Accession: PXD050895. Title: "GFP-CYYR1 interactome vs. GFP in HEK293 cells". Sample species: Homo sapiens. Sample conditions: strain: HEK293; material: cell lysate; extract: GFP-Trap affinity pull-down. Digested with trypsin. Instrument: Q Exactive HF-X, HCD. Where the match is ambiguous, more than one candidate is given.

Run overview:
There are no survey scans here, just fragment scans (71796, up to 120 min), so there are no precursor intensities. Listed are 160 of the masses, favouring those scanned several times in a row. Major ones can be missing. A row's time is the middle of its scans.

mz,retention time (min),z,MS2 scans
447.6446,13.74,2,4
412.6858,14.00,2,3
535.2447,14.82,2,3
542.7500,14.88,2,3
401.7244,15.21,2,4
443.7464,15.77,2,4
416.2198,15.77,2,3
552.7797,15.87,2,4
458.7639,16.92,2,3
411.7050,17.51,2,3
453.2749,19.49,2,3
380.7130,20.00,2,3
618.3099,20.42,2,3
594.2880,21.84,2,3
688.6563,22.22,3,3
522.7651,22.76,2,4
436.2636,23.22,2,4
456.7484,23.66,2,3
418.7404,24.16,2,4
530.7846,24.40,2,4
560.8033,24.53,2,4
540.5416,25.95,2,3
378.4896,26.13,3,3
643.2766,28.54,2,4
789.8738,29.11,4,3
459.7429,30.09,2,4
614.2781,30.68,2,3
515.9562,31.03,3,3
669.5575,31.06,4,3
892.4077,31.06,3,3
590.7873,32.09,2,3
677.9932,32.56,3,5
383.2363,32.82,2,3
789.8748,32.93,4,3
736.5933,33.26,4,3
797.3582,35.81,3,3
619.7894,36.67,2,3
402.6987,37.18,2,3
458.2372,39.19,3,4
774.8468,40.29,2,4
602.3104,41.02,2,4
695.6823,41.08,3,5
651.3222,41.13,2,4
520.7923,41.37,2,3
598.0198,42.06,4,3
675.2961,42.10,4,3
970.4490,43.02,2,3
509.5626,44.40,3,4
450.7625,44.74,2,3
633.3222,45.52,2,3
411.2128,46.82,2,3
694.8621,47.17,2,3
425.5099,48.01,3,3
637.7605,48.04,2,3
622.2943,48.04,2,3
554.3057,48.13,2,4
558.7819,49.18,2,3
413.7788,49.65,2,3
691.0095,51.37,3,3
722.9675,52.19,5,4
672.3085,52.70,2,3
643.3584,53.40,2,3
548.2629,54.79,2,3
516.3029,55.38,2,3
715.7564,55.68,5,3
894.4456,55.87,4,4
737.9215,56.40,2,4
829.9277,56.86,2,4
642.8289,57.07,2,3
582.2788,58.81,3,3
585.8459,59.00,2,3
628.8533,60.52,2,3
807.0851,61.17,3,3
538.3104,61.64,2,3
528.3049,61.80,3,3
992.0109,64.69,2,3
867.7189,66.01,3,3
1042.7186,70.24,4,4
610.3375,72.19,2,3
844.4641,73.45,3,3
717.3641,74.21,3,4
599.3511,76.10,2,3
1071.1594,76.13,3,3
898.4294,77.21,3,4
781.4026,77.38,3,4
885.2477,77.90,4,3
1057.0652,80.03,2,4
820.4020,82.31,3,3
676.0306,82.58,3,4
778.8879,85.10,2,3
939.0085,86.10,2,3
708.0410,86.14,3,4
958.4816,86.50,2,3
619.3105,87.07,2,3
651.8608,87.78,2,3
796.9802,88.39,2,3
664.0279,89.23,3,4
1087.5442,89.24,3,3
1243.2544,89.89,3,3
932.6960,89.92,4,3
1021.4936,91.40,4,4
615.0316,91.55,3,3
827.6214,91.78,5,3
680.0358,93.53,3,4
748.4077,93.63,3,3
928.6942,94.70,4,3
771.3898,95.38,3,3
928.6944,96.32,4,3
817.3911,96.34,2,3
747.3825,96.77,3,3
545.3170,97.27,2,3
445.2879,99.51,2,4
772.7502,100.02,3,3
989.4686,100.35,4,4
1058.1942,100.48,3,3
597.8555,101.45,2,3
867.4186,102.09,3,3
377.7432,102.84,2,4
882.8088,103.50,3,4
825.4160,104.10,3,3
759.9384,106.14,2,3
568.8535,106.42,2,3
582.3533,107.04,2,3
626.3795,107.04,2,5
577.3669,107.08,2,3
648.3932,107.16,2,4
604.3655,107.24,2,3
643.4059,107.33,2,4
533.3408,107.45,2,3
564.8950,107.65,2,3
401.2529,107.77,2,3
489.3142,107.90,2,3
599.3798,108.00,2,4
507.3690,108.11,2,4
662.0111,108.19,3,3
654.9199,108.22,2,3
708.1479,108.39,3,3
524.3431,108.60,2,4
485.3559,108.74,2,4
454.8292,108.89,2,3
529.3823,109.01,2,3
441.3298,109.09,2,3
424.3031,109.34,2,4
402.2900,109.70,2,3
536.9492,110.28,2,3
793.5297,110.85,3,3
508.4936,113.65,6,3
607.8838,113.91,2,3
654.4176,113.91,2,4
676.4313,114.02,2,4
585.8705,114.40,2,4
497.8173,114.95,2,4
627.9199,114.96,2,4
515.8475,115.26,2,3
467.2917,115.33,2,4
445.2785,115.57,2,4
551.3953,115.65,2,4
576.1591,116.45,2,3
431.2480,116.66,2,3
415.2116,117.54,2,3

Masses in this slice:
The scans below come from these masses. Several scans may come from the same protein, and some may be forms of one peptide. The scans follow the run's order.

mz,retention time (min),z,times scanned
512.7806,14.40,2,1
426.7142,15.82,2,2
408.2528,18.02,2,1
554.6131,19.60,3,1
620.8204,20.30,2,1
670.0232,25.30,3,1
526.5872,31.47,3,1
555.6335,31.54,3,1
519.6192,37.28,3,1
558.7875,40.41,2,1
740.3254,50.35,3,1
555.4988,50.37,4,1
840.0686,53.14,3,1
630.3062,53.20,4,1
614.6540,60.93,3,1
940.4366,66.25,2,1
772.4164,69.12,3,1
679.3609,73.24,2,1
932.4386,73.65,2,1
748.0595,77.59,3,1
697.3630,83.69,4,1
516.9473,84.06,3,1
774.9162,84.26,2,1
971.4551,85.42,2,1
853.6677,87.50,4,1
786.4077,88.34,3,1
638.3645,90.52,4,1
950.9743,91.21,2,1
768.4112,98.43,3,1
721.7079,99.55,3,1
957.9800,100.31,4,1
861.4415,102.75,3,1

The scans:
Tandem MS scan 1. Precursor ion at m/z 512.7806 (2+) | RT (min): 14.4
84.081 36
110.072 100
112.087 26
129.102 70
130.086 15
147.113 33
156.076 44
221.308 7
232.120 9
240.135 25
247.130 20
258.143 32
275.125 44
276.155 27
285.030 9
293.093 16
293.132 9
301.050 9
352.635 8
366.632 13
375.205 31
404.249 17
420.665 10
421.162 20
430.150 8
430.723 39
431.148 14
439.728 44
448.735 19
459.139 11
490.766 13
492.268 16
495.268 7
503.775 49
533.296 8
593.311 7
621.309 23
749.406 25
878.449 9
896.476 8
Interpretation: RTPHEKEK (very high)
Protein: Alpha-globin transcription factor CP2 (TFCP2, Q12800)
Matched peaks:
| m/z | ion |
|---|---|
| 147.113 | y1 |
| 276.155 | y2 |
| 404.249 | y3 |
| 533.296 | y4 |
| 492.268 | b4 |
| 621.309 | b5 |
| 749.406 | b6 |
| 375.205 | b6²⁺ |
| 878.449 | b7 |
| 439.728 | b7²⁺ |
| 129.102 | y1-H2O |
| 130.086 | y1-NH3 |
| 258.143 | y2-H2O |
| 430.723 | b7-H2O²⁺ |
| 593.311 | a5 |
| 503.775 | precursor-H2O²⁺ |
| 84.081 | immonium K-NH3 |
| 110.072 | immonium H |
| 112.087 | immonium R-NH3 |

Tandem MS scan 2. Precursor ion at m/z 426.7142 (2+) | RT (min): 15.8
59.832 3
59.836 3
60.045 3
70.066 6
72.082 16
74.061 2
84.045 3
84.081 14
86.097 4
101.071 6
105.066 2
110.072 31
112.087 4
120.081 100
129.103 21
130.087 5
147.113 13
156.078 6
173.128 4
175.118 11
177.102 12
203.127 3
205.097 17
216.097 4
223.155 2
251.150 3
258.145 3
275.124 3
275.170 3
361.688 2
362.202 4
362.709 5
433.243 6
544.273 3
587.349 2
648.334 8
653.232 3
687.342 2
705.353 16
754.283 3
Interpretation: FGSQASQK (very high)
Protein: ADP-ribosylation factor GTPase-activating protein 1 (ARFGAP1, Q8N6T3)
Matched peaks:
| m/z | ion |
|---|---|
| 147.113 | y1 |
| 275.170 | y2 |
| 362.202 | y3 |
| 433.243 | y4 |
| 648.334 | y6 |
| 705.353 | y7 |
| 205.097 | b2 |
| 129.103 | y1-H2O |
| 130.087 | y1-NH3 |
| 258.145 | y2-NH3 |
| 544.273 | y5-NH3 |
| 687.342 | y7-H2O |
| 177.102 | a2 |
| 216.097 | internal SQ |
| 60.045 | immonium S |
| 84.045 | immonium Q-NH3 |
| 84.081 | immonium K-NH3 |
| 101.071 | immonium Q |
| 120.081 | immonium F |

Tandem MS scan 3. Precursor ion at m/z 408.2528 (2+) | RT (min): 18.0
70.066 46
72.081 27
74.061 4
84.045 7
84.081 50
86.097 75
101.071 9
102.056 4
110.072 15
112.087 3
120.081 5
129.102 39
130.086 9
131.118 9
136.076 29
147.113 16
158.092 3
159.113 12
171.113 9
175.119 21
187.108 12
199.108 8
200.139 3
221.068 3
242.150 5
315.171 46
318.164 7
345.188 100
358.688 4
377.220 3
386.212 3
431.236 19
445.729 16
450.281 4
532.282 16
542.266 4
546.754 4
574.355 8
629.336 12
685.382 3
Interpretation: GLAVEAKK (low); alternatively LQDLAKK (very low)
More than one sequence is compatible with the scan.
Matched peaks (first sequence):
| m/z | ion |
|---|---|
| 147.113 | y1 |
| 574.355 | y5 |
| 171.113 | b2 |
| 242.150 | b3 |
| 129.102 | y1-H2O |
| 130.086 | y1-NH3 |
| 72.081 | immonium V |
| 84.045 | immonium E-H2O |
| 84.081 | immonium K-NH3 |
| 86.097 | immonium L/I |
| 102.056 | immonium E |

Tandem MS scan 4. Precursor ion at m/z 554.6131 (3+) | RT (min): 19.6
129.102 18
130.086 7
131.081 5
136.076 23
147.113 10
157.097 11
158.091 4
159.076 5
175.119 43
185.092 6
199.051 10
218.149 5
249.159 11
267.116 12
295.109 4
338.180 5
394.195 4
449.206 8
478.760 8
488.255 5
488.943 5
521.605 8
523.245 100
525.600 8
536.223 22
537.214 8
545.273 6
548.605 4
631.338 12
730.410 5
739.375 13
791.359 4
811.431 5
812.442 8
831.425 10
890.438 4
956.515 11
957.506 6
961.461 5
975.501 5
Interpretation: SPSEPAHPEATTPGKR (high)
Protein: MPN domain-containing protein (MPND, Q8N594)
Matched peaks:
| m/z | ion |
|---|---|
| 175.119 | y1 |
| 730.410 | y7 |
| 956.515 | y9 |
| 478.760 | y9²⁺ |
| 631.338 | y12²⁺ |
| 739.375 | y14²⁺ |
| 525.600 | y15³⁺ |
| 185.092 | b2 |
| 158.091 | y1-NH3 |
| 157.097 | a2 |
| 548.605 | precursor-H2O³⁺ |

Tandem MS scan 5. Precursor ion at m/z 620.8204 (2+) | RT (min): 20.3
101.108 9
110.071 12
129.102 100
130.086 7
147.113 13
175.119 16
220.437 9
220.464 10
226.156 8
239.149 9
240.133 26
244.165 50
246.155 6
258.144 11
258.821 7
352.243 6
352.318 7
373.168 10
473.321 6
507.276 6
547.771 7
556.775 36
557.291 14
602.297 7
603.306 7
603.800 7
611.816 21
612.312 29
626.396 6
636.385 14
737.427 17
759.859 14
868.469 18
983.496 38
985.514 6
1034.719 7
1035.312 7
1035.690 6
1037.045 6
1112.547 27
Interpretation: KEDMTYAVRK (very high)
Protein: Serine/arginine-rich splicing factor 1 (SRSF1, Q07955)
Matched peaks:
| m/z | ion |
|---|---|
| 147.113 | y1 |
| 473.321 | y4 |
| 636.385 | y5 |
| 737.427 | y6 |
| 868.469 | y7 |
| 983.496 | y8 |
| 1112.547 | y9 |
| 556.775 | y9²⁺ |
| 258.144 | b2 |
| 373.168 | b3 |
| 547.771 | b9²⁺ |
| 129.102 | y1-H2O |
| 130.086 | y1-NH3 |
| 240.133 | b2-H2O |
| 101.108 | a1 |
| 611.816 | precursor-H2O²⁺ |
| 612.312 | precursor-NH3²⁺ |

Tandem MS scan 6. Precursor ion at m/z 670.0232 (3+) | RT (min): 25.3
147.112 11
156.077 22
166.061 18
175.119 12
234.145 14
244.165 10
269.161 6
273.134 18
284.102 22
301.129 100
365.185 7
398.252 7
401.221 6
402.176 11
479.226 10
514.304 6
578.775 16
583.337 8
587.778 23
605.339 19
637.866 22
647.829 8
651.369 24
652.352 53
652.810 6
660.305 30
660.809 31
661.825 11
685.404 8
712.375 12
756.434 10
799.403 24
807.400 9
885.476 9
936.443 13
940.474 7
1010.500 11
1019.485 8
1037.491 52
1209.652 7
Interpretation: RAAVGQESPGGLEAGNAKAPK (very high)
Protein: Sister chromatid cohesion protein PDS5 homolog A (PDS5A, Q29RF7)
Matched peaks:
| m/z | ion |
|---|---|
| 147.112 | y1 |
| 244.165 | y2 |
| 685.404 | y7 |
| 756.434 | y8 |
| 885.476 | y9 |
| 1209.652 | y13 |
| 605.339 | y13²⁺ |
| 398.252 | b4 |
| 583.337 | b6 |
| 712.375 | b7 |
| 799.403 | b8 |
| 1010.500 | b11 |
| 936.443 | b10-NH3 |
Probably co-isolated: YHTESLQNMSK [z=2] - y2 234.145, b2 301.129, y3 365.185, b3 402.176, y4 479.226, y7 807.400, y9 1037.491

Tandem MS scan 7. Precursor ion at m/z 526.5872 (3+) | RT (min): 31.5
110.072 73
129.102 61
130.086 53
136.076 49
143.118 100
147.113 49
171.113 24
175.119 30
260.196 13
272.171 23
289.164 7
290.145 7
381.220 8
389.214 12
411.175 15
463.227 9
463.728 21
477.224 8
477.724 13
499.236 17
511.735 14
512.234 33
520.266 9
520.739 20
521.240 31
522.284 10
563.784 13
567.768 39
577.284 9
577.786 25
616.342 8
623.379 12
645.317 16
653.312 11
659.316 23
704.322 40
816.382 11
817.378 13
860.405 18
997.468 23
Interpretation: AVSWHHDENLVDR (very high)
Protein: Alpha-ketoglutarate-dependent dioxygenase FTO (FTO, Q9C0B1)
Matched peaks:
| m/z | ion |
|---|---|
| 175.119 | y1 |
| 290.145 | y2 |
| 389.214 | y3 |
| 616.342 | y5 |
| 860.405 | y7 |
| 997.468 | y8 |
| 499.236 | y8²⁺ |
| 567.768 | y9²⁺ |
| 704.322 | y11²⁺ |
| 171.113 | b2 |
| 143.118 | a2 |
| 411.175 | internal SWH |
| 110.072 | immonium H |

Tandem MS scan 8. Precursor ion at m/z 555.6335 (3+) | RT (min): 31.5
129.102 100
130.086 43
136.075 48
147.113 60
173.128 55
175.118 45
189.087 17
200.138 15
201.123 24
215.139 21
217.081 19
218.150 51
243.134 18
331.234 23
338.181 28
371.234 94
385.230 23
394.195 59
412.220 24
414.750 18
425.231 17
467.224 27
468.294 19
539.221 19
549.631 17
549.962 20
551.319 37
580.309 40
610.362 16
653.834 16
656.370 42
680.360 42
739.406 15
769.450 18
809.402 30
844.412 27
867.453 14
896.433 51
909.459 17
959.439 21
Interpretation: LRKEELSEEGYLAK (very high)
Protein: DNA (cytosine-5)-methyltransferase 1 (DNMT1, P26358)
Matched peaks:
| m/z | ion |
|---|---|
| 147.113 | y1 |
| 218.150 | y2 |
| 331.234 | y3 |
| 551.319 | y5 |
| 680.360 | y6 |
| 809.402 | y7 |
| 896.433 | y8 |
| 656.370 | b5 |
| 769.450 | b6 |
| 385.230 | b6²⁺ |
| 129.102 | y1-H2O |
| 130.086 | y1-NH3 |
| 200.138 | y2-H2O |
| 201.123 | y2-NH3 |
| 549.631 | precursor-H2O³⁺ |
| 549.962 | precursor-NH3³⁺ |
| 189.087 | internal SE-CO |
| 215.139 | internal EL-CO |
| 217.081 | internal SE |
| 243.134 | internal EL |
| 136.075 | immonium Y |

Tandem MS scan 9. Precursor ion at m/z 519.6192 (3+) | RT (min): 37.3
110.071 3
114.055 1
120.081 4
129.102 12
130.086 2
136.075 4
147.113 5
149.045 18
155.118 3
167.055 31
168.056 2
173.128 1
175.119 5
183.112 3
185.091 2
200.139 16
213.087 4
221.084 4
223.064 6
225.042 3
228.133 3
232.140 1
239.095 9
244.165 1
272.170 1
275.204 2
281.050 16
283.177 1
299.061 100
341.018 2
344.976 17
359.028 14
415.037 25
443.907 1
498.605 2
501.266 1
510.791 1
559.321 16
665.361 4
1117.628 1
Interpretation: NLPDPGKAQDFVKK (high)
Protein: Sister chromatid cohesion protein PDS5 homolog A (PDS5A, Q29RF7)
Matched peaks:
| m/z | ion |
|---|---|
| 147.113 | y1 |
| 275.204 | y2 |
| 510.791 | y9²⁺ |
| 1117.628 | y10 |
| 559.321 | y10²⁺ |
| 665.361 | y12²⁺ |
| 443.907 | y12³⁺ |
| 228.133 | b2 |
| 129.102 | y1-H2O |
| 130.086 | y1-NH3 |
| 200.139 | a2 |
| 120.081 | immonium F |

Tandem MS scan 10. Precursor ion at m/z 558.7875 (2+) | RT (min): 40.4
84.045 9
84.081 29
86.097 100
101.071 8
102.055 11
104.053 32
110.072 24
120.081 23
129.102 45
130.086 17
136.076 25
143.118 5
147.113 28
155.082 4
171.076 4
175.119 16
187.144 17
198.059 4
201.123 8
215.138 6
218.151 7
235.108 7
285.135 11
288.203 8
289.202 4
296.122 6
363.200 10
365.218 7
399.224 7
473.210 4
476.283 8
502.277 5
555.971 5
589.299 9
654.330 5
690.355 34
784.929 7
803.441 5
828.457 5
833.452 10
Interpretation: [Gln->pyro-Glu]-QTTITSHFAK (very high)
Protein: DNA (cytosine-5)-methyltransferase 1 (DNMT1, P26358)
Matched peaks:
| m/z | ion |
|---|---|
| 147.113 | y1 |
| 218.151 | y2 |
| 365.218 | y3 |
| 502.277 | y4 |
| 690.355 | y6 |
| 803.441 | y7 |
| 129.102 | y1-H2O |
| 130.086 | y1-NH3 |
| 201.123 | y2-NH3 |
| 296.122 | b3-H2O |
| 84.045 | a1 |
| 187.144 | internal TI-CO |
| 215.138 | internal TI |
| 285.135 | internal HF |
| 473.210 | internal TSHF |
| 84.081 | immonium K-NH3 |
| 86.097 | immonium L/I |
| 101.071 | immonium Q |
| 110.072 | immonium H |
| 120.081 | immonium F |

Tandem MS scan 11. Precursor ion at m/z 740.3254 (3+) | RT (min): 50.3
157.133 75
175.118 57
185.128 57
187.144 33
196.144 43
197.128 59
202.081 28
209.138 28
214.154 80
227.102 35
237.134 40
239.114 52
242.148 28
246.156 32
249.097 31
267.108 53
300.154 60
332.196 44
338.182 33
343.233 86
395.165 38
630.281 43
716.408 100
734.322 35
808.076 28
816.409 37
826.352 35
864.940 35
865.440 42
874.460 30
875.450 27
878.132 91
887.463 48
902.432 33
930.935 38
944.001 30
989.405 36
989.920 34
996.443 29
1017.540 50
Interpretation: QIYYSDKYFDEHYEYR (high)
Protein: Cyclin-dependent kinases regulatory subunit 2 (CKS2, P33552)
Matched peaks:
| m/z | ion |
|---|---|
| 175.118 | y1 |
| 338.182 | y2 |
| 630.281 | y4 |
| 826.352 | y12²⁺ |
| 989.405 | y14²⁺ |
| 242.148 | b2 |
| 214.154 | a2 |
| 734.322 | precursor-H2O³⁺ |

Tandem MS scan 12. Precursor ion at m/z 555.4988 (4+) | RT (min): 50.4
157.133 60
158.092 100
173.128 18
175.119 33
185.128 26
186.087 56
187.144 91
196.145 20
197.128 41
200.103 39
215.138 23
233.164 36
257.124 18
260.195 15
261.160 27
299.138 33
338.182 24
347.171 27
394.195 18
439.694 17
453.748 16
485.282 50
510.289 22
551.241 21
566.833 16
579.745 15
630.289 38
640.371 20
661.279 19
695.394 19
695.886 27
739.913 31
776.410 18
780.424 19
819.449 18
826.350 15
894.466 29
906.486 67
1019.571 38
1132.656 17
The same neutral mass as scan 11, at another charge and at about the same time. Recurring here: scan 11's y1, y2, y4 and y12²⁺.
Interpretation: QIYYSDKYFDEHYEYR (high)
Protein: Cyclin-dependent kinases regulatory subunit 2 (CKS2, P33552)
Matched peaks:
| m/z | ion |
|---|---|
| 175.119 | y1 |
| 338.182 | y2 |
| 630.289 | y4 |
| 579.745 | y8²⁺ |
| 661.279 | y9²⁺ |
| 826.350 | y12²⁺ |
| 551.241 | y12³⁺ |
| 158.092 | y1-NH3 |
| 439.694 | y6-H2O²⁺ |
Probably co-isolated: NAAQFLLSTNDKTIK [z=3] - b2 186.087, b3 257.124, y2 260.195, y8 906.486, y9 1019.571, y10 1132.656

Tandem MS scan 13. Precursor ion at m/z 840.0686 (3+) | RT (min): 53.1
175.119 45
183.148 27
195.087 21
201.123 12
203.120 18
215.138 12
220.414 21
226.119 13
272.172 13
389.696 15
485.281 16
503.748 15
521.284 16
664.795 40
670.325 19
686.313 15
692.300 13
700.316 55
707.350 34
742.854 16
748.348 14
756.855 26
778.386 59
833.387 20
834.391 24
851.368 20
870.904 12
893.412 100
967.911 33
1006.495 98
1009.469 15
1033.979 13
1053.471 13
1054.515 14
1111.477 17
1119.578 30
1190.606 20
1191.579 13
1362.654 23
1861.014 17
Interpretation: HGKELGGESNFGDALLDAGESMKR (very high)
Protein: Endophilin-A2 (SH3GL1, Q99961)
Matched peaks:
| m/z | ion |
|---|---|
| 175.119 | y1 |
| 521.284 | y4 |
| 707.350 | y6 |
| 778.386 | y7 |
| 389.696 | y7²⁺ |
| 893.412 | y8 |
| 1006.495 | y9 |
| 503.748 | y9²⁺ |
| 1119.578 | y10 |
| 1190.606 | y11 |
| 1362.654 | y13 |
| 1033.979 | y20²⁺ |
| 195.087 | b2 |
| 1009.469 | b10 |
| 664.795 | b13²⁺ |
| 700.316 | b14²⁺ |
| 756.855 | b15²⁺ |
| 870.904 | b17²⁺ |
| 748.348 | b15-NH3²⁺ |
| 834.391 | precursor-NH3³⁺ |

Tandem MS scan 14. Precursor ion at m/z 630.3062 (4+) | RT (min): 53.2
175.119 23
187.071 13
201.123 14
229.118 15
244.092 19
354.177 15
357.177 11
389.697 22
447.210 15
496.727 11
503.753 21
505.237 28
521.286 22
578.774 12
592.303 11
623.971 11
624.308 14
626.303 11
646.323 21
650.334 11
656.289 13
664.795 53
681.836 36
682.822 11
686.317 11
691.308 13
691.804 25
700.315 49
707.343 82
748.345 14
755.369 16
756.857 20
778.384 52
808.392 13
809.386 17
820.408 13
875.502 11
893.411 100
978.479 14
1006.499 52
Same neutral mass as scan 13, in a different charge state and at about the same time. The peaks in common include that scan's y1, y4, y6, y7, y7²⁺, y8, y9 and y9²⁺.
Interpretation: HGKELGGESNFGDALLDAGESMKR (very high)
Protein: Endophilin-A2 (SH3GL1, Q99961)
Matched peaks:
| m/z | ion |
|---|---|
| 175.119 | y1 |
| 521.286 | y4 |
| 650.334 | y5 |
| 707.343 | y6 |
| 354.177 | y6²⁺ |
| 778.384 | y7 |
| 389.697 | y7²⁺ |
| 893.411 | y8 |
| 447.210 | y8²⁺ |
| 1006.499 | y9 |
| 503.753 | y9²⁺ |
| 681.836 | y13²⁺ |
| 755.369 | y14²⁺ |
| 808.392 | b8 |
| 505.237 | b10²⁺ |
| 578.774 | b11²⁺ |
| 664.795 | b13²⁺ |
| 700.315 | b14²⁺ |
| 756.857 | b15²⁺ |
| 496.727 | b10-NH3²⁺ |
| 691.308 | b14-H2O²⁺ |
| 691.804 | b14-NH3²⁺ |
| 748.345 | b15-NH3²⁺ |
| 187.071 | internal GE |
| 201.123 | internal LD-CO |
| 229.118 | internal LD |
| 244.092 | internal GGE |
| 357.177 | internal ELGG |
Probably co-isolated: KGTDIMYTGTLDCWRK [z=3] - y4 592.303, b6 646.323, b7 809.386, y6 820.408, y8 978.479

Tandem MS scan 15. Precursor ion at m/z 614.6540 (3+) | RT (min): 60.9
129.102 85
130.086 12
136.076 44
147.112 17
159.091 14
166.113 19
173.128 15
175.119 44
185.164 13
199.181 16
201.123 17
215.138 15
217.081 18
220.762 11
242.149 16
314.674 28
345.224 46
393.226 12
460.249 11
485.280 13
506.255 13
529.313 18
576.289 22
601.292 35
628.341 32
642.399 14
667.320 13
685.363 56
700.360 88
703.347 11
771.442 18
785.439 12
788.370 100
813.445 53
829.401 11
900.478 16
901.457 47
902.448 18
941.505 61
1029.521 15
Interpretation: LTRDDVIQICGPADGIR (very high)
Protein: Alpha-globin transcription factor CP2 (TFCP2, Q12800)
Matched peaks:
| m/z | ion |
|---|---|
| 175.119 | y1 |
| 345.224 | y3 |
| 460.249 | y4 |
| 628.341 | y6 |
| 314.674 | y6²⁺ |
| 685.363 | y7 |
| 788.370 | y8 |
| 901.457 | y9 |
| 1029.521 | y10 |
| 215.138 | b2 |
| 601.292 | b5 |
| 700.360 | b6 |
| 813.445 | b7 |
| 941.505 | b8 |
| 506.255 | y10-H2O²⁺ |
| 242.149 | internal IQ |

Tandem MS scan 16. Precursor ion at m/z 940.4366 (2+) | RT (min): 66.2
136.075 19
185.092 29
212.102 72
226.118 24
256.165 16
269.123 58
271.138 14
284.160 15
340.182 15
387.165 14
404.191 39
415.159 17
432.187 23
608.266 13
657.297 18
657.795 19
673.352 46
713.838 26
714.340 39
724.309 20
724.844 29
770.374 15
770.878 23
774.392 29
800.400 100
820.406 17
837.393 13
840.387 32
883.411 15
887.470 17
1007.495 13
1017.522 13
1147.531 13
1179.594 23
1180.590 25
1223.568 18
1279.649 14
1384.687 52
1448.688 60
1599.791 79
Interpretation: NPGYPQSEGLLGECM[Oxidation]IR (very high)
Protein: Endophilin-A2 (SH3GL1, Q99961)
Matched peaks:
| m/z | ion |
|---|---|
| 724.309 | y6 |
| 837.393 | y7 |
| 1007.495 | y9 |
| 1223.568 | y11 |
| 1448.688 | y13 |
| 724.844 | y13²⁺ |
| 883.411 | y16²⁺ |
| 212.102 | b2 |
| 269.123 | b3 |
| 432.187 | b4 |
| 657.297 | b6 |
| 1384.687 | y13-CH4SO |
| 415.159 | b4-NH3 |
| 404.191 | a4 |
| 136.075 | immonium Y |

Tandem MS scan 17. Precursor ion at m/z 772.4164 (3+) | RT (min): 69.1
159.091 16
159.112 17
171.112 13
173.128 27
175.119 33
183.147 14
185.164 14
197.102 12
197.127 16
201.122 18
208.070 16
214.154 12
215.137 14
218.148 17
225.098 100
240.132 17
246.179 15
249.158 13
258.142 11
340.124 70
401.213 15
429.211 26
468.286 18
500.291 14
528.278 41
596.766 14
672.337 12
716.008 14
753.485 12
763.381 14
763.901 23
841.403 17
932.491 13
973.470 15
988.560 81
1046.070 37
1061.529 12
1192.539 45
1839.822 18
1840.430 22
Interpretation: SHDPEEAIRHDVIVTIITAAK (low)
Protein: Sister chromatid cohesion protein PDS5 homolog A (PDS5A, Q29RF7), if the peptide is right
Matched peaks:
| m/z | ion |
|---|---|
| 218.148 | y2 |
| 988.560 | y18²⁺ |
| 1046.070 | y19²⁺ |
| 225.098 | b2 |
| 340.124 | b3 |
| 201.122 | y2-NH3 |
| 197.102 | a2 |

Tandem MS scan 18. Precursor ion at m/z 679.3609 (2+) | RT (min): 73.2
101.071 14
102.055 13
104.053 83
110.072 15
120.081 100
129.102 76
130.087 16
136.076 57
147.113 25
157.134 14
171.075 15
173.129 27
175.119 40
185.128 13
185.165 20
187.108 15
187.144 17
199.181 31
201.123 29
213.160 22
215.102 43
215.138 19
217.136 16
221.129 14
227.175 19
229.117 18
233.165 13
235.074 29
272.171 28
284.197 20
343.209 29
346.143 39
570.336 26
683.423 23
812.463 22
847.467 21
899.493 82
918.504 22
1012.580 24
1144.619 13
Interpretation: VDMLSEINIAPR (very high)
Protein: CCR4-NOT transcription complex subunit 1 (CNOT1, A5YKK6)
Matched peaks:
| m/z | ion |
|---|---|
| 175.119 | y1 |
| 272.171 | y2 |
| 343.209 | y3 |
| 570.336 | y5 |
| 683.423 | y6 |
| 812.463 | y7 |
| 899.493 | y8 |
| 1012.580 | y9 |
| 215.102 | b2 |
| 346.143 | b3 |
| 187.108 | a2 |
| 102.055 | immonium E |
| 104.053 | immonium M |

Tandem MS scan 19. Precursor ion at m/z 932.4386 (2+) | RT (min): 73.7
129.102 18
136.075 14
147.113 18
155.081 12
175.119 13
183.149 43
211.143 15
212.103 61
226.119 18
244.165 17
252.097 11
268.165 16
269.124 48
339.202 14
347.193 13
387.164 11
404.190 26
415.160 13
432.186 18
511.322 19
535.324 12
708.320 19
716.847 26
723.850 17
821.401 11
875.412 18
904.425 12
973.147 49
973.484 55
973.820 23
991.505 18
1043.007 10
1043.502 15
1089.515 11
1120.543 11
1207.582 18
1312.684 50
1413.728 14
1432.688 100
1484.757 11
Compared with scan 16, the neutral mass is about 16.00 Da lighter. Shared peaks include scan 16's b2, b3 and b4. Moved by the same mass: scan 16's y6 to 708.320, y7 to 821.401, y9 to 991.505, y11 to 1207.582, y13 to 1432.688.
Interpretation: NPGYPQSEGLLGECMIR (very high)
Protein: Endophilin-A2 (SH3GL1, Q99961)
Matched peaks:
| m/z | ion |
|---|---|
| 175.119 | y1 |
| 708.320 | y6 |
| 821.401 | y7 |
| 991.505 | y9 |
| 1120.543 | y10 |
| 1207.582 | y11 |
| 1432.688 | y13 |
| 716.847 | y13²⁺ |
| 875.412 | y16²⁺ |
| 212.103 | b2 |
| 269.124 | b3 |
| 432.186 | b4 |
| 973.484 | y9-H2O |
| 252.097 | b3-NH3 |
| 415.160 | b4-NH3 |
| 404.190 | a4 |
| 155.081 | internal PG |
| 226.119 | internal PQ |
| 136.075 | immonium Y |
Probably co-isolated: IGPIATPDYIQNAPGLPK [z=2] - y1 147.113, y2 244.165, b3 268.165, y5 511.322, y12 1312.684, y13 1413.728

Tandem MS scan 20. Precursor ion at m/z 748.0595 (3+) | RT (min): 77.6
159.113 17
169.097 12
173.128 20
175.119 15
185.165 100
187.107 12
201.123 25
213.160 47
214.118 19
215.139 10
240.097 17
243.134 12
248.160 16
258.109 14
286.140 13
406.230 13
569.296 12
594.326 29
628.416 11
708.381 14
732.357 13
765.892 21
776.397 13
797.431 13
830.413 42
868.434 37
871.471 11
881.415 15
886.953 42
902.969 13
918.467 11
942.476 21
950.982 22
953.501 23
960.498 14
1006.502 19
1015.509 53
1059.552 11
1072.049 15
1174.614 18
Interpretation: VLEQLEDLDSRVLYYSATK (very high)
Protein: DNA (cytosine-5)-methyltransferase 1 (DNMT1, P26358)
Matched peaks:
| m/z | ion |
|---|---|
| 248.160 | y2 |
| 406.230 | y4 |
| 569.296 | y5 |
| 732.357 | y6 |
| 594.326 | y10²⁺ |
| 708.381 | y12²⁺ |
| 765.892 | y13²⁺ |
| 830.413 | y14²⁺ |
| 886.953 | y15²⁺ |
| 950.982 | y16²⁺ |
| 1015.509 | y17²⁺ |
| 1072.049 | y18²⁺ |
| 213.160 | b2 |
| 942.476 | y16-NH3²⁺ |
| 1006.502 | y17-H2O²⁺ |
| 185.165 | a2 |
| 215.139 | internal LE-CO |
| 240.097 | internal EQ-H2O |
| 243.134 | internal LE |
| 258.109 | internal EQ |

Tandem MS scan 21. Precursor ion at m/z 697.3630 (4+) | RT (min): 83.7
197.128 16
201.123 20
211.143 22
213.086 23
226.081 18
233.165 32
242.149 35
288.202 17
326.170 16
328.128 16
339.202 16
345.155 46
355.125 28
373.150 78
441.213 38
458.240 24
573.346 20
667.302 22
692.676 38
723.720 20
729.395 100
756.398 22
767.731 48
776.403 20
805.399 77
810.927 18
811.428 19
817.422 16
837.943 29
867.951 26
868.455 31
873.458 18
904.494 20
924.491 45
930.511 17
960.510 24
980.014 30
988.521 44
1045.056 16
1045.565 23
Interpretation: [Gln->pyro-Glu]-QNFIDPLQNLCEKDLKEIQHHLK (high)
Protein: Endophilin-A2 (SH3GL1, Q99961)
Matched peaks:
| m/z | ion |
|---|---|
| 904.494 | y7 |
| 573.346 | y9²⁺ |
| 810.927 | y13²⁺ |
| 924.491 | y15²⁺ |
| 988.521 | y16²⁺ |
| 1045.056 | y17²⁺ |
| 729.395 | y18³⁺ |
| 767.731 | y19³⁺ |
| 226.081 | b2 |
| 373.150 | b3 |
| 980.014 | y16-NH3²⁺ |
| 345.155 | a3 |
| 211.143 | internal PL |
| 213.086 | internal DP |
| 242.149 | internal LQ |
| 326.170 | internal IDP |
| 339.202 | internal PLQ |
| 811.428 | y13²⁺+i |
| 1045.565 | y17²⁺+i |

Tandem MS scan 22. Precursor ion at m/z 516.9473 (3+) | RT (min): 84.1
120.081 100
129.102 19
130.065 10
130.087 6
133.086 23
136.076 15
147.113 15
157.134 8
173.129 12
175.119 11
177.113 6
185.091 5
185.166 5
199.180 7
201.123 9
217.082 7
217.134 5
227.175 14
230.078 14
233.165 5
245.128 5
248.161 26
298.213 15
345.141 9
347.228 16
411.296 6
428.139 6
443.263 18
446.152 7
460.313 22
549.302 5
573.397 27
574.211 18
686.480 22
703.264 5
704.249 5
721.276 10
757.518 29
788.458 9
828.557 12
Interpretation: NDSEQFAALLLVTK (very high)
Protein: Neurochondrin (NCDN, Q9UBB6)
Matched peaks:
| m/z | ion |
|---|---|
| 147.113 | y1 |
| 248.161 | y2 |
| 347.228 | y3 |
| 460.313 | y4 |
| 573.397 | y5 |
| 686.480 | y6 |
| 757.518 | y7 |
| 828.557 | y8 |
| 230.078 | b2 |
| 446.152 | b4 |
| 574.211 | b5 |
| 721.276 | b6 |
| 129.102 | y1-H2O |
| 130.087 | y1-NH3 |
| 428.139 | b4-H2O |
| 703.264 | b6-H2O |
| 704.249 | b6-NH3 |
| 173.129 | internal VT-CO |
| 199.180 | internal LL-CO |
| 201.123 | internal VT |
| 217.082 | internal SE |
| 227.175 | internal LL |
| 298.213 | internal ALL |
| 345.141 | internal SEQ |
| 411.296 | internal ALLL |
| 120.081 | immonium F |

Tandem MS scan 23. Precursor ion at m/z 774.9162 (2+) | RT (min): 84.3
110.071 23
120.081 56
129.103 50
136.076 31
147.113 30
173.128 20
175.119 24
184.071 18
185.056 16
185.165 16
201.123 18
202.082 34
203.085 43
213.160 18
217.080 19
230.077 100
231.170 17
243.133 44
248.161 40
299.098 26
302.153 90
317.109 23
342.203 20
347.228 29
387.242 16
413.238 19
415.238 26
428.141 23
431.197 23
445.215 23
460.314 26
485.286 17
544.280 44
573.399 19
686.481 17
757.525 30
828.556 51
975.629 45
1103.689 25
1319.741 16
The same neutral mass as scan 22, at another charge and at about the same time. Shared peaks include that scan's y1, y2, y3, y4, y5, y6, y7 and y8.
Interpretation: NDSEQFAALLLVTK (very high)
Protein: Neurochondrin (NCDN, Q9UBB6)
Matched peaks:
| m/z | ion |
|---|---|
| 147.113 | y1 |
| 248.161 | y2 |
| 347.228 | y3 |
| 460.314 | y4 |
| 573.399 | y5 |
| 686.481 | y6 |
| 757.525 | y7 |
| 828.556 | y8 |
| 975.629 | y9 |
| 1103.689 | y10 |
| 230.077 | b2 |
| 317.109 | b3 |
| 129.103 | y1-H2O |
| 299.098 | b3-H2O |
| 428.141 | b4-H2O |
| 202.082 | a2 |
| 173.128 | internal VT-CO |
| 185.165 | internal LV-CO |
| 201.123 | internal VT |
| 213.160 | internal LV |
| 217.080 | internal SE |
| 120.081 | immonium F |

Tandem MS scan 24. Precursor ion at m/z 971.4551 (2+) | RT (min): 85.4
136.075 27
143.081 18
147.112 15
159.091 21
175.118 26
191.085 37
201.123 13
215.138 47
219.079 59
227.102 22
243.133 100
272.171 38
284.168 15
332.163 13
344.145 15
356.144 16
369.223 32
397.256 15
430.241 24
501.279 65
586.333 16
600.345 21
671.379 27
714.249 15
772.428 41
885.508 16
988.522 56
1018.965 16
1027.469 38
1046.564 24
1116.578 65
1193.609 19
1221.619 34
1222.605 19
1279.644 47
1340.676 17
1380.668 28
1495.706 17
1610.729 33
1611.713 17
Interpretation: SMIDDTYQCLTAVAGTPR (very high)
Protein: Neurochondrin (NCDN, Q9UBB6)
Matched peaks:
| m/z | ion |
|---|---|
| 175.118 | y1 |
| 272.171 | y2 |
| 430.241 | y4 |
| 501.279 | y5 |
| 600.345 | y6 |
| 671.379 | y7 |
| 772.428 | y8 |
| 885.508 | y9 |
| 988.522 | y10 |
| 1116.578 | y11 |
| 1279.644 | y12 |
| 1495.706 | y14 |
| 1610.729 | y15 |
| 219.079 | b2 |
| 332.163 | b3 |
| 191.085 | a2 |
| 215.138 | internal LT |
| 344.145 | internal IDD |
| 136.075 | immonium Y |

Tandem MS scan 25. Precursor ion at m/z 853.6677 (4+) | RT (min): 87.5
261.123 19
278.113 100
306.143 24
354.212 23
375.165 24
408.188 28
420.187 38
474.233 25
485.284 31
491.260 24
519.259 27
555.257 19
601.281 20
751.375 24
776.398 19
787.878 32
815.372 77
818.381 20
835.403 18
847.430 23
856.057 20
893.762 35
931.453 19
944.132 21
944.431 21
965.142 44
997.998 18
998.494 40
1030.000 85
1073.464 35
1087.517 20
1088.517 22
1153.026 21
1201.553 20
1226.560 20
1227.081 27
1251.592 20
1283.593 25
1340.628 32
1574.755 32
Interpretation: AAYNVTLLNFMDPQKMPYLKEEPYFGM[Oxidation]GK (very high)
Protein: Alpha-ketoglutarate-dependent dioxygenase FTO (FTO, Q9C0B1)
Matched peaks:
| m/z | ion |
|---|---|
| 408.188 | y4 |
| 555.257 | y5 |
| 815.372 | y7 |
| 944.431 | y8 |
| 1073.464 | y9 |
| 1201.553 | y10 |
| 601.281 | y10²⁺ |
| 1574.755 | y13 |
| 787.878 | y13²⁺ |
| 1030.000 | y17²⁺ |
| 1087.517 | y18²⁺ |
| 1153.026 | y19²⁺ |
| 1226.560 | y20²⁺ |
| 1283.593 | y21²⁺ |
| 856.057 | y21³⁺ |
| 893.762 | y22³⁺ |
| 931.453 | y23³⁺ |
| 965.142 | y24³⁺ |
| 306.143 | b3 |
| 420.187 | b4 |
| 519.259 | b5 |
| 751.375 | y7-CH4SO |
| 997.998 | y17-CH4SO²⁺ |
| 1251.592 | y21-CH4SO²⁺ |
| 491.260 | a5 |
| 261.123 | internal PY |
| 278.113 | internal YN |
| 354.212 | internal PQK |
| 998.494 | y17-CH4SO²⁺+i |

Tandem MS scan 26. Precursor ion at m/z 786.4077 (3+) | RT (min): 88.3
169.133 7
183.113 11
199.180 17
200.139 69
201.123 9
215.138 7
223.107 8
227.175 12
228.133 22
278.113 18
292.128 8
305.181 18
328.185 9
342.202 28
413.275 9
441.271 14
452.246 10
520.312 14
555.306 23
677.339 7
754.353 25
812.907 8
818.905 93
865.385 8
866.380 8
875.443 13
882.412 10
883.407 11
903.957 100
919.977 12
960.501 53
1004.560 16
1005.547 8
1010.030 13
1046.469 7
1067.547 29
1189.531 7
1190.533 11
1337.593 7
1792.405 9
Interpretation: AAYNVTLLNFMDPQKMPYLK (high)
Protein: Alpha-ketoglutarate-dependent dioxygenase FTO (FTO, Q9C0B1)
Matched peaks:
| m/z | ion |
|---|---|
| 520.312 | y4 |
| 1004.560 | y8 |
| 812.907 | y13²⁺ |
| 919.977 | y15²⁺ |
| 960.501 | b9 |
Probably co-isolated: NISANEFLEFGSYQGNMFGTK [z=3] - b2 228.133, y3 305.181, y4 452.246, y7 754.353, y8 882.412, y11 1189.531

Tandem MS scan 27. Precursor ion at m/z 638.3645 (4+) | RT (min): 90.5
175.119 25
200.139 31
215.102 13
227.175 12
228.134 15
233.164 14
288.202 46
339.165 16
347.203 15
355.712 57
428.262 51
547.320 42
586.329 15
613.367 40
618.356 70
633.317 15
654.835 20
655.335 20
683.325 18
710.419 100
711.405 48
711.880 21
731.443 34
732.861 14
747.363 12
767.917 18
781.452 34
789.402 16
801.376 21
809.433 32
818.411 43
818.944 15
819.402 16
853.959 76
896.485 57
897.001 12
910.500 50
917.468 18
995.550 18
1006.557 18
Interpretation: REGLPVEQRNEILTAILASLTAR (high)
Protein: Alpha-ketoglutarate-dependent dioxygenase FTO (FTO, Q9C0B1)
Matched peaks:
| m/z | ion |
|---|---|
| 175.119 | y1 |
| 347.203 | y3 |
| 547.320 | y5 |
| 618.356 | y6 |
| 731.443 | y7 |
| 654.835 | b11²⁺ |
| 767.917 | b13²⁺ |
| 853.959 | b15²⁺ |
| 910.500 | b16²⁺ |
| 809.433 | b14-H2O²⁺ |
| 655.335 | b11²⁺+i |
Probably co-isolated: NINEYLAVVDAPPLDLR [z=3] - b2 228.134, y2 288.202, y5 613.367, y6 710.419, b6 747.363, y7 781.452, y8 896.485, b8 917.468, y9 995.550

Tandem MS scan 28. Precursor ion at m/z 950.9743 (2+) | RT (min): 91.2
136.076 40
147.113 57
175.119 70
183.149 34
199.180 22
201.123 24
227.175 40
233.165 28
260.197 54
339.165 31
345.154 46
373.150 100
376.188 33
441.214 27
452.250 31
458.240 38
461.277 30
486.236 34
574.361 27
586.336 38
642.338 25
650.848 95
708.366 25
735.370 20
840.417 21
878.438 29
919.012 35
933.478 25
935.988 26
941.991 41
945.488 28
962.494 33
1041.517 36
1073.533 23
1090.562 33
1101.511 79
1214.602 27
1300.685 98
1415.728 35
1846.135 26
Interpretation: [Gln->pyro-Glu]-QNFIDPLQNLCEKDLK (very high)
Protein: Endophilin-A2 (SH3GL1, Q99961)
Matched peaks:
| m/z | ion |
|---|---|
| 147.113 | y1 |
| 260.197 | y2 |
| 735.370 | y6 |
| 962.494 | y8 |
| 1090.562 | y9 |
| 1300.685 | y11 |
| 650.848 | y11²⁺ |
| 1415.728 | y12 |
| 708.366 | y12²⁺ |
| 373.150 | b3 |
| 486.236 | b4 |
| 945.488 | y8-NH3 |
| 1073.533 | y9-NH3 |
| 642.338 | y11-NH3²⁺ |
| 345.154 | a3 |
| 458.240 | a4 |
| 376.188 | internal FID |

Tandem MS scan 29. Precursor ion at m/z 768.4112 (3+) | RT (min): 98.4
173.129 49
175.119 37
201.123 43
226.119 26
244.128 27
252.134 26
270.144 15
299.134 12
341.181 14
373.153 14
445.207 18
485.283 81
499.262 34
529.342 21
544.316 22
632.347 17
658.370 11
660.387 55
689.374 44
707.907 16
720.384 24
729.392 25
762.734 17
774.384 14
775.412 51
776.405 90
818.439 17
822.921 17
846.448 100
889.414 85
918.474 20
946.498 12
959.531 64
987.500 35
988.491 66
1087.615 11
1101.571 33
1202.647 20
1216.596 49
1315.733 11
Interpretation: RNLDFQDVLDKLADMGIAIR (very high)
Protein: RNA-splicing ligase RtcB homolog (RTCB, Q9Y3I0)
Matched peaks:
| m/z | ion |
|---|---|
| 175.119 | y1 |
| 529.342 | y5 |
| 660.387 | y6 |
| 775.412 | y7 |
| 846.448 | y8 |
| 959.531 | y9 |
| 1087.615 | y10 |
| 544.316 | y10²⁺ |
| 1202.647 | y11 |
| 1315.733 | y12 |
| 658.370 | y12²⁺ |
| 707.907 | y13²⁺ |
| 499.262 | b4 |
| 774.384 | b6 |
| 889.414 | b7 |
| 445.207 | b7²⁺ |
| 988.491 | b8 |
| 1101.571 | b9 |
| 1216.596 | b10 |
| 729.392 | b12²⁺ |
| 720.384 | b12-H2O²⁺ |
| 762.734 | precursor-NH3³⁺ |
| 244.128 | internal DK |

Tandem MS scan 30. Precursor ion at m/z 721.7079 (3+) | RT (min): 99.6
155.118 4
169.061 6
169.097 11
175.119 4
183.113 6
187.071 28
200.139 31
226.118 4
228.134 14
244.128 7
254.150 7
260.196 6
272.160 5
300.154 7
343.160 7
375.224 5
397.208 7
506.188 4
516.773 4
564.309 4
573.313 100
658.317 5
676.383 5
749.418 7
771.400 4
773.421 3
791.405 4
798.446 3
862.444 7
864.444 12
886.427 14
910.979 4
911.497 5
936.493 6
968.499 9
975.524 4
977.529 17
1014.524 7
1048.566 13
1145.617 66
Interpretation: NLDFQDVLDKLADM[Oxidation]GIAIR (high)
Protein: RNA-splicing ligase RtcB homolog (RTCB, Q9Y3I0)
Matched peaks:
| m/z | ion |
|---|---|
| 175.119 | y1 |
| 676.383 | y6 |
| 791.405 | y7 |
| 862.444 | y8 |
| 975.524 | y9 |
| 773.421 | y14²⁺ |
| 910.979 | y16²⁺ |
| 968.499 | y17²⁺ |
| 228.134 | b2 |
| 343.160 | b3 |
| 798.446 | y8-CH4SO |
| 936.493 | y17-CH4SO²⁺ |
| 200.139 | a2 |

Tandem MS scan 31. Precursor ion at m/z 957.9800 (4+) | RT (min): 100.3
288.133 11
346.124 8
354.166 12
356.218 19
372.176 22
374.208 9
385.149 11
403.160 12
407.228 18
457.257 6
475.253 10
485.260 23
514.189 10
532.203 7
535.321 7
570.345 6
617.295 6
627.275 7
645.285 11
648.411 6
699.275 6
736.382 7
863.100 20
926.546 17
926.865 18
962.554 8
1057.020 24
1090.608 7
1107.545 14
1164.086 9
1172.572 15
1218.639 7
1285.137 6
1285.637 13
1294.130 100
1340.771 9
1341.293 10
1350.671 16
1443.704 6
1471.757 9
Interpretation: LLEELEDTWLPYLTPKDDEFYQQWQLKYPK (high)
Protein: Alpha-ketoglutarate-dependent dioxygenase FTO (FTO, Q9C0B1)
Matched peaks:
| m/z | ion |
|---|---|
| 407.228 | y3 |
| 535.321 | y4 |
| 648.411 | y5 |
| 962.554 | y7 |
| 1090.608 | y8 |
| 1057.020 | y16²⁺ |
| 1107.545 | y17²⁺ |
| 1164.086 | y18²⁺ |
| 1294.130 | y20²⁺ |
| 863.100 | y20³⁺ |
| 1350.671 | y21²⁺ |
| 1443.704 | y22²⁺ |
| 356.218 | b3 |
| 485.260 | b4 |
| 1285.137 | y20-H2O²⁺ |
| 1285.637 | y20-NH3²⁺ |
| 288.133 | internal TW |
| 346.124 | internal EDT |
| 354.166 | internal LEE-H2O |
| 372.176 | internal LEE |
| 374.208 | internal LPY |
| 385.149 | internal DTW-H2O |
| 403.160 | internal DTW |
| 475.253 | internal PYLT |
| 532.203 | internal EDTW |

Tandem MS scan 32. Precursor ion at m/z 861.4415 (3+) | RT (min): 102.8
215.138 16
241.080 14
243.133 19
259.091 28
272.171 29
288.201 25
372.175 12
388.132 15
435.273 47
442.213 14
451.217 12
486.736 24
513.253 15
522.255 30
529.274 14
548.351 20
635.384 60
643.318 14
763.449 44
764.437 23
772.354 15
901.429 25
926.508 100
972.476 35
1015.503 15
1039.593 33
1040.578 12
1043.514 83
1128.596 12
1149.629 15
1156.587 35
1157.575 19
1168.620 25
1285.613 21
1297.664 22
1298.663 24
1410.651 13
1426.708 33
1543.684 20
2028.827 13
Interpretation: SRLGDAETAAAIEEEIYQSLFLR (very high)
Protein: MPN domain-containing protein (MPND, Q8N594)
Matched peaks:
| m/z | ion |
|---|---|
| 288.201 | y2 |
| 435.273 | y3 |
| 548.351 | y4 |
| 635.384 | y5 |
| 763.449 | y6 |
| 926.508 | y7 |
| 1039.593 | y8 |
| 1168.620 | y9 |
| 1297.664 | y10 |
| 1426.708 | y11 |
| 529.274 | b5 |
| 901.429 | b9 |
| 451.217 | b9²⁺ |
| 972.476 | b10 |
| 486.736 | b10²⁺ |
| 1043.514 | b11 |
| 522.255 | b11²⁺ |
| 1156.587 | b12 |
| 1285.613 | b13 |
| 643.318 | b13²⁺ |
| 1543.684 | b15 |
| 772.354 | b15²⁺ |
| 442.213 | b9-H2O²⁺ |
| 513.253 | b11-H2O²⁺ |
| 1015.503 | a11 |
| 1128.596 | a12 |
| 215.138 | internal IE-CO |
| 241.080 | internal EE-H2O |
| 243.133 | internal IE |
| 259.091 | internal EE |
| 372.175 | internal IEE |
| 388.132 | internal EEE |
| 1298.663 | y10+i |

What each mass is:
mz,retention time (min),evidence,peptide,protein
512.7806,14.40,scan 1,RTPHEKEK,TFCP2
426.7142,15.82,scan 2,FGSQASQK,ARFGAP1
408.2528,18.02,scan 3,GLAVEAKK (only a guess),-
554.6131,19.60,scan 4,SPSEPAHPEATTPGKR,MPND
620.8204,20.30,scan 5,KEDMTYAVRK,SRSF1
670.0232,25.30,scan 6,RAAVGQESPGGLEAGNAKAPK,PDS5A
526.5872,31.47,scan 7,AVSWHHDENLVDR,FTO
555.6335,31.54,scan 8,LRKEELSEEGYLAK,DNMT1
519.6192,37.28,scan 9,NLPDPGKAQDFVKK,PDS5A
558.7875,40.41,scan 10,[Gln->pyro-Glu]-QTTITSHFAK,DNMT1
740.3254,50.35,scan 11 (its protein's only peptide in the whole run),QIYYSDKYFDEHYEYR,CKS2 (rests on one peptide)
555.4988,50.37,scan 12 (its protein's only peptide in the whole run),QIYYSDKYFDEHYEYR,CKS2 (rests on one peptide)
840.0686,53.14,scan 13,HGKELGGESNFGDALLDAGESMKR,SH3GL1
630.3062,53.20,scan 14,HGKELGGESNFGDALLDAGESMKR,SH3GL1
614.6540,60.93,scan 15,LTRDDVIQICGPADGIR,TFCP2
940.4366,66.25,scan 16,NPGYPQSEGLLGECM[Oxidation]IR,SH3GL1
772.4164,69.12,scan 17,SHDPEEAIRHDVIVTIITAAK (uncertain),"PDS5A, if the peptide is right"
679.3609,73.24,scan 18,VDMLSEINIAPR,CNOT1
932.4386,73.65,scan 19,NPGYPQSEGLLGECMIR,SH3GL1
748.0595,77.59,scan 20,VLEQLEDLDSRVLYYSATK,DNMT1
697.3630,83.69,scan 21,[Gln->pyro-Glu]-QNFIDPLQNLCEKDLKEIQHHLK,SH3GL1
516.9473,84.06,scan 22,NDSEQFAALLLVTK,NCDN
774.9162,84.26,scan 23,NDSEQFAALLLVTK,NCDN
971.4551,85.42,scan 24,SMIDDTYQCLTAVAGTPR,NCDN
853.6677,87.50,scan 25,AAYNVTLLNFMDPQKMPYLKEEPYFGM[Oxidation]GK,FTO
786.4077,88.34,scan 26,AAYNVTLLNFMDPQKMPYLK,FTO
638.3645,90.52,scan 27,REGLPVEQRNEILTAILASLTAR,FTO
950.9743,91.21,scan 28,[Gln->pyro-Glu]-QNFIDPLQNLCEKDLK,SH3GL1
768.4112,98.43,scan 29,RNLDFQDVLDKLADMGIAIR,RTCB
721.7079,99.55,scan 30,NLDFQDVLDKLADM[Oxidation]GIAIR,RTCB
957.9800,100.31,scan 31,LLEELEDTWLPYLTPKDDEFYQQWQLKYPK,FTO
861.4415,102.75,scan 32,SRLGDAETAAAIEEEIYQSLFLR,MPND

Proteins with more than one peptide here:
- Scans 1 and 15: 2 peptides of Alpha-globin transcription factor CP2 (TFCP2, Q12800). These scans cover residues 257-264 and 360-376 of its 502 residues.
- Scans 4 and 32: 2 peptides of MPN domain-containing protein (MPND, Q8N594). These scans cover residues 214-229 and 318-340 of its 471 residues.
- Scans 6 and 9: 2 peptides of Sister chromatid cohesion protein PDS5 homolog A (PDS5A, Q29RF7). These scans cover residues 545-558 and 1298-1318 of its 1337 residues. Scan 17 may belong here too.
- Scans 7, 25, 26, 27 and 31: 5 peptides of Alpha-ketoglutarate-dependent dioxygenase FTO (FTO, Q9C0B1). These scans cover residues 19-48, 197-225, 227-239 and 423-445 of its 505 residues.
- Scans 8, 10 and 20: 3 peptides of DNA (cytosine-5)-methyltransferase 1 (DNMT1, P26358). These scans cover residues 68-81, 164-173 and 910-928 of its 1616 residues.
- Scans 13, 14, 16, 19, 21 and 28: 4 peptides of Endophilin-A2 (SH3GL1, Q99961). These scans cover residues 83-123 and 137-159 of its 368 residues.
- Scans 22, 23 and 24: 2 peptides of Neurochondrin (NCDN, Q9UBB6). These scans cover residues 48-61 and 150-167 of its 729 residues.
- Scans 29 and 30: 2 peptides of RNA-splicing ligase RtcB homolog (RTCB, Q9Y3I0). These scans cover residues 441-460 of its 505 residues.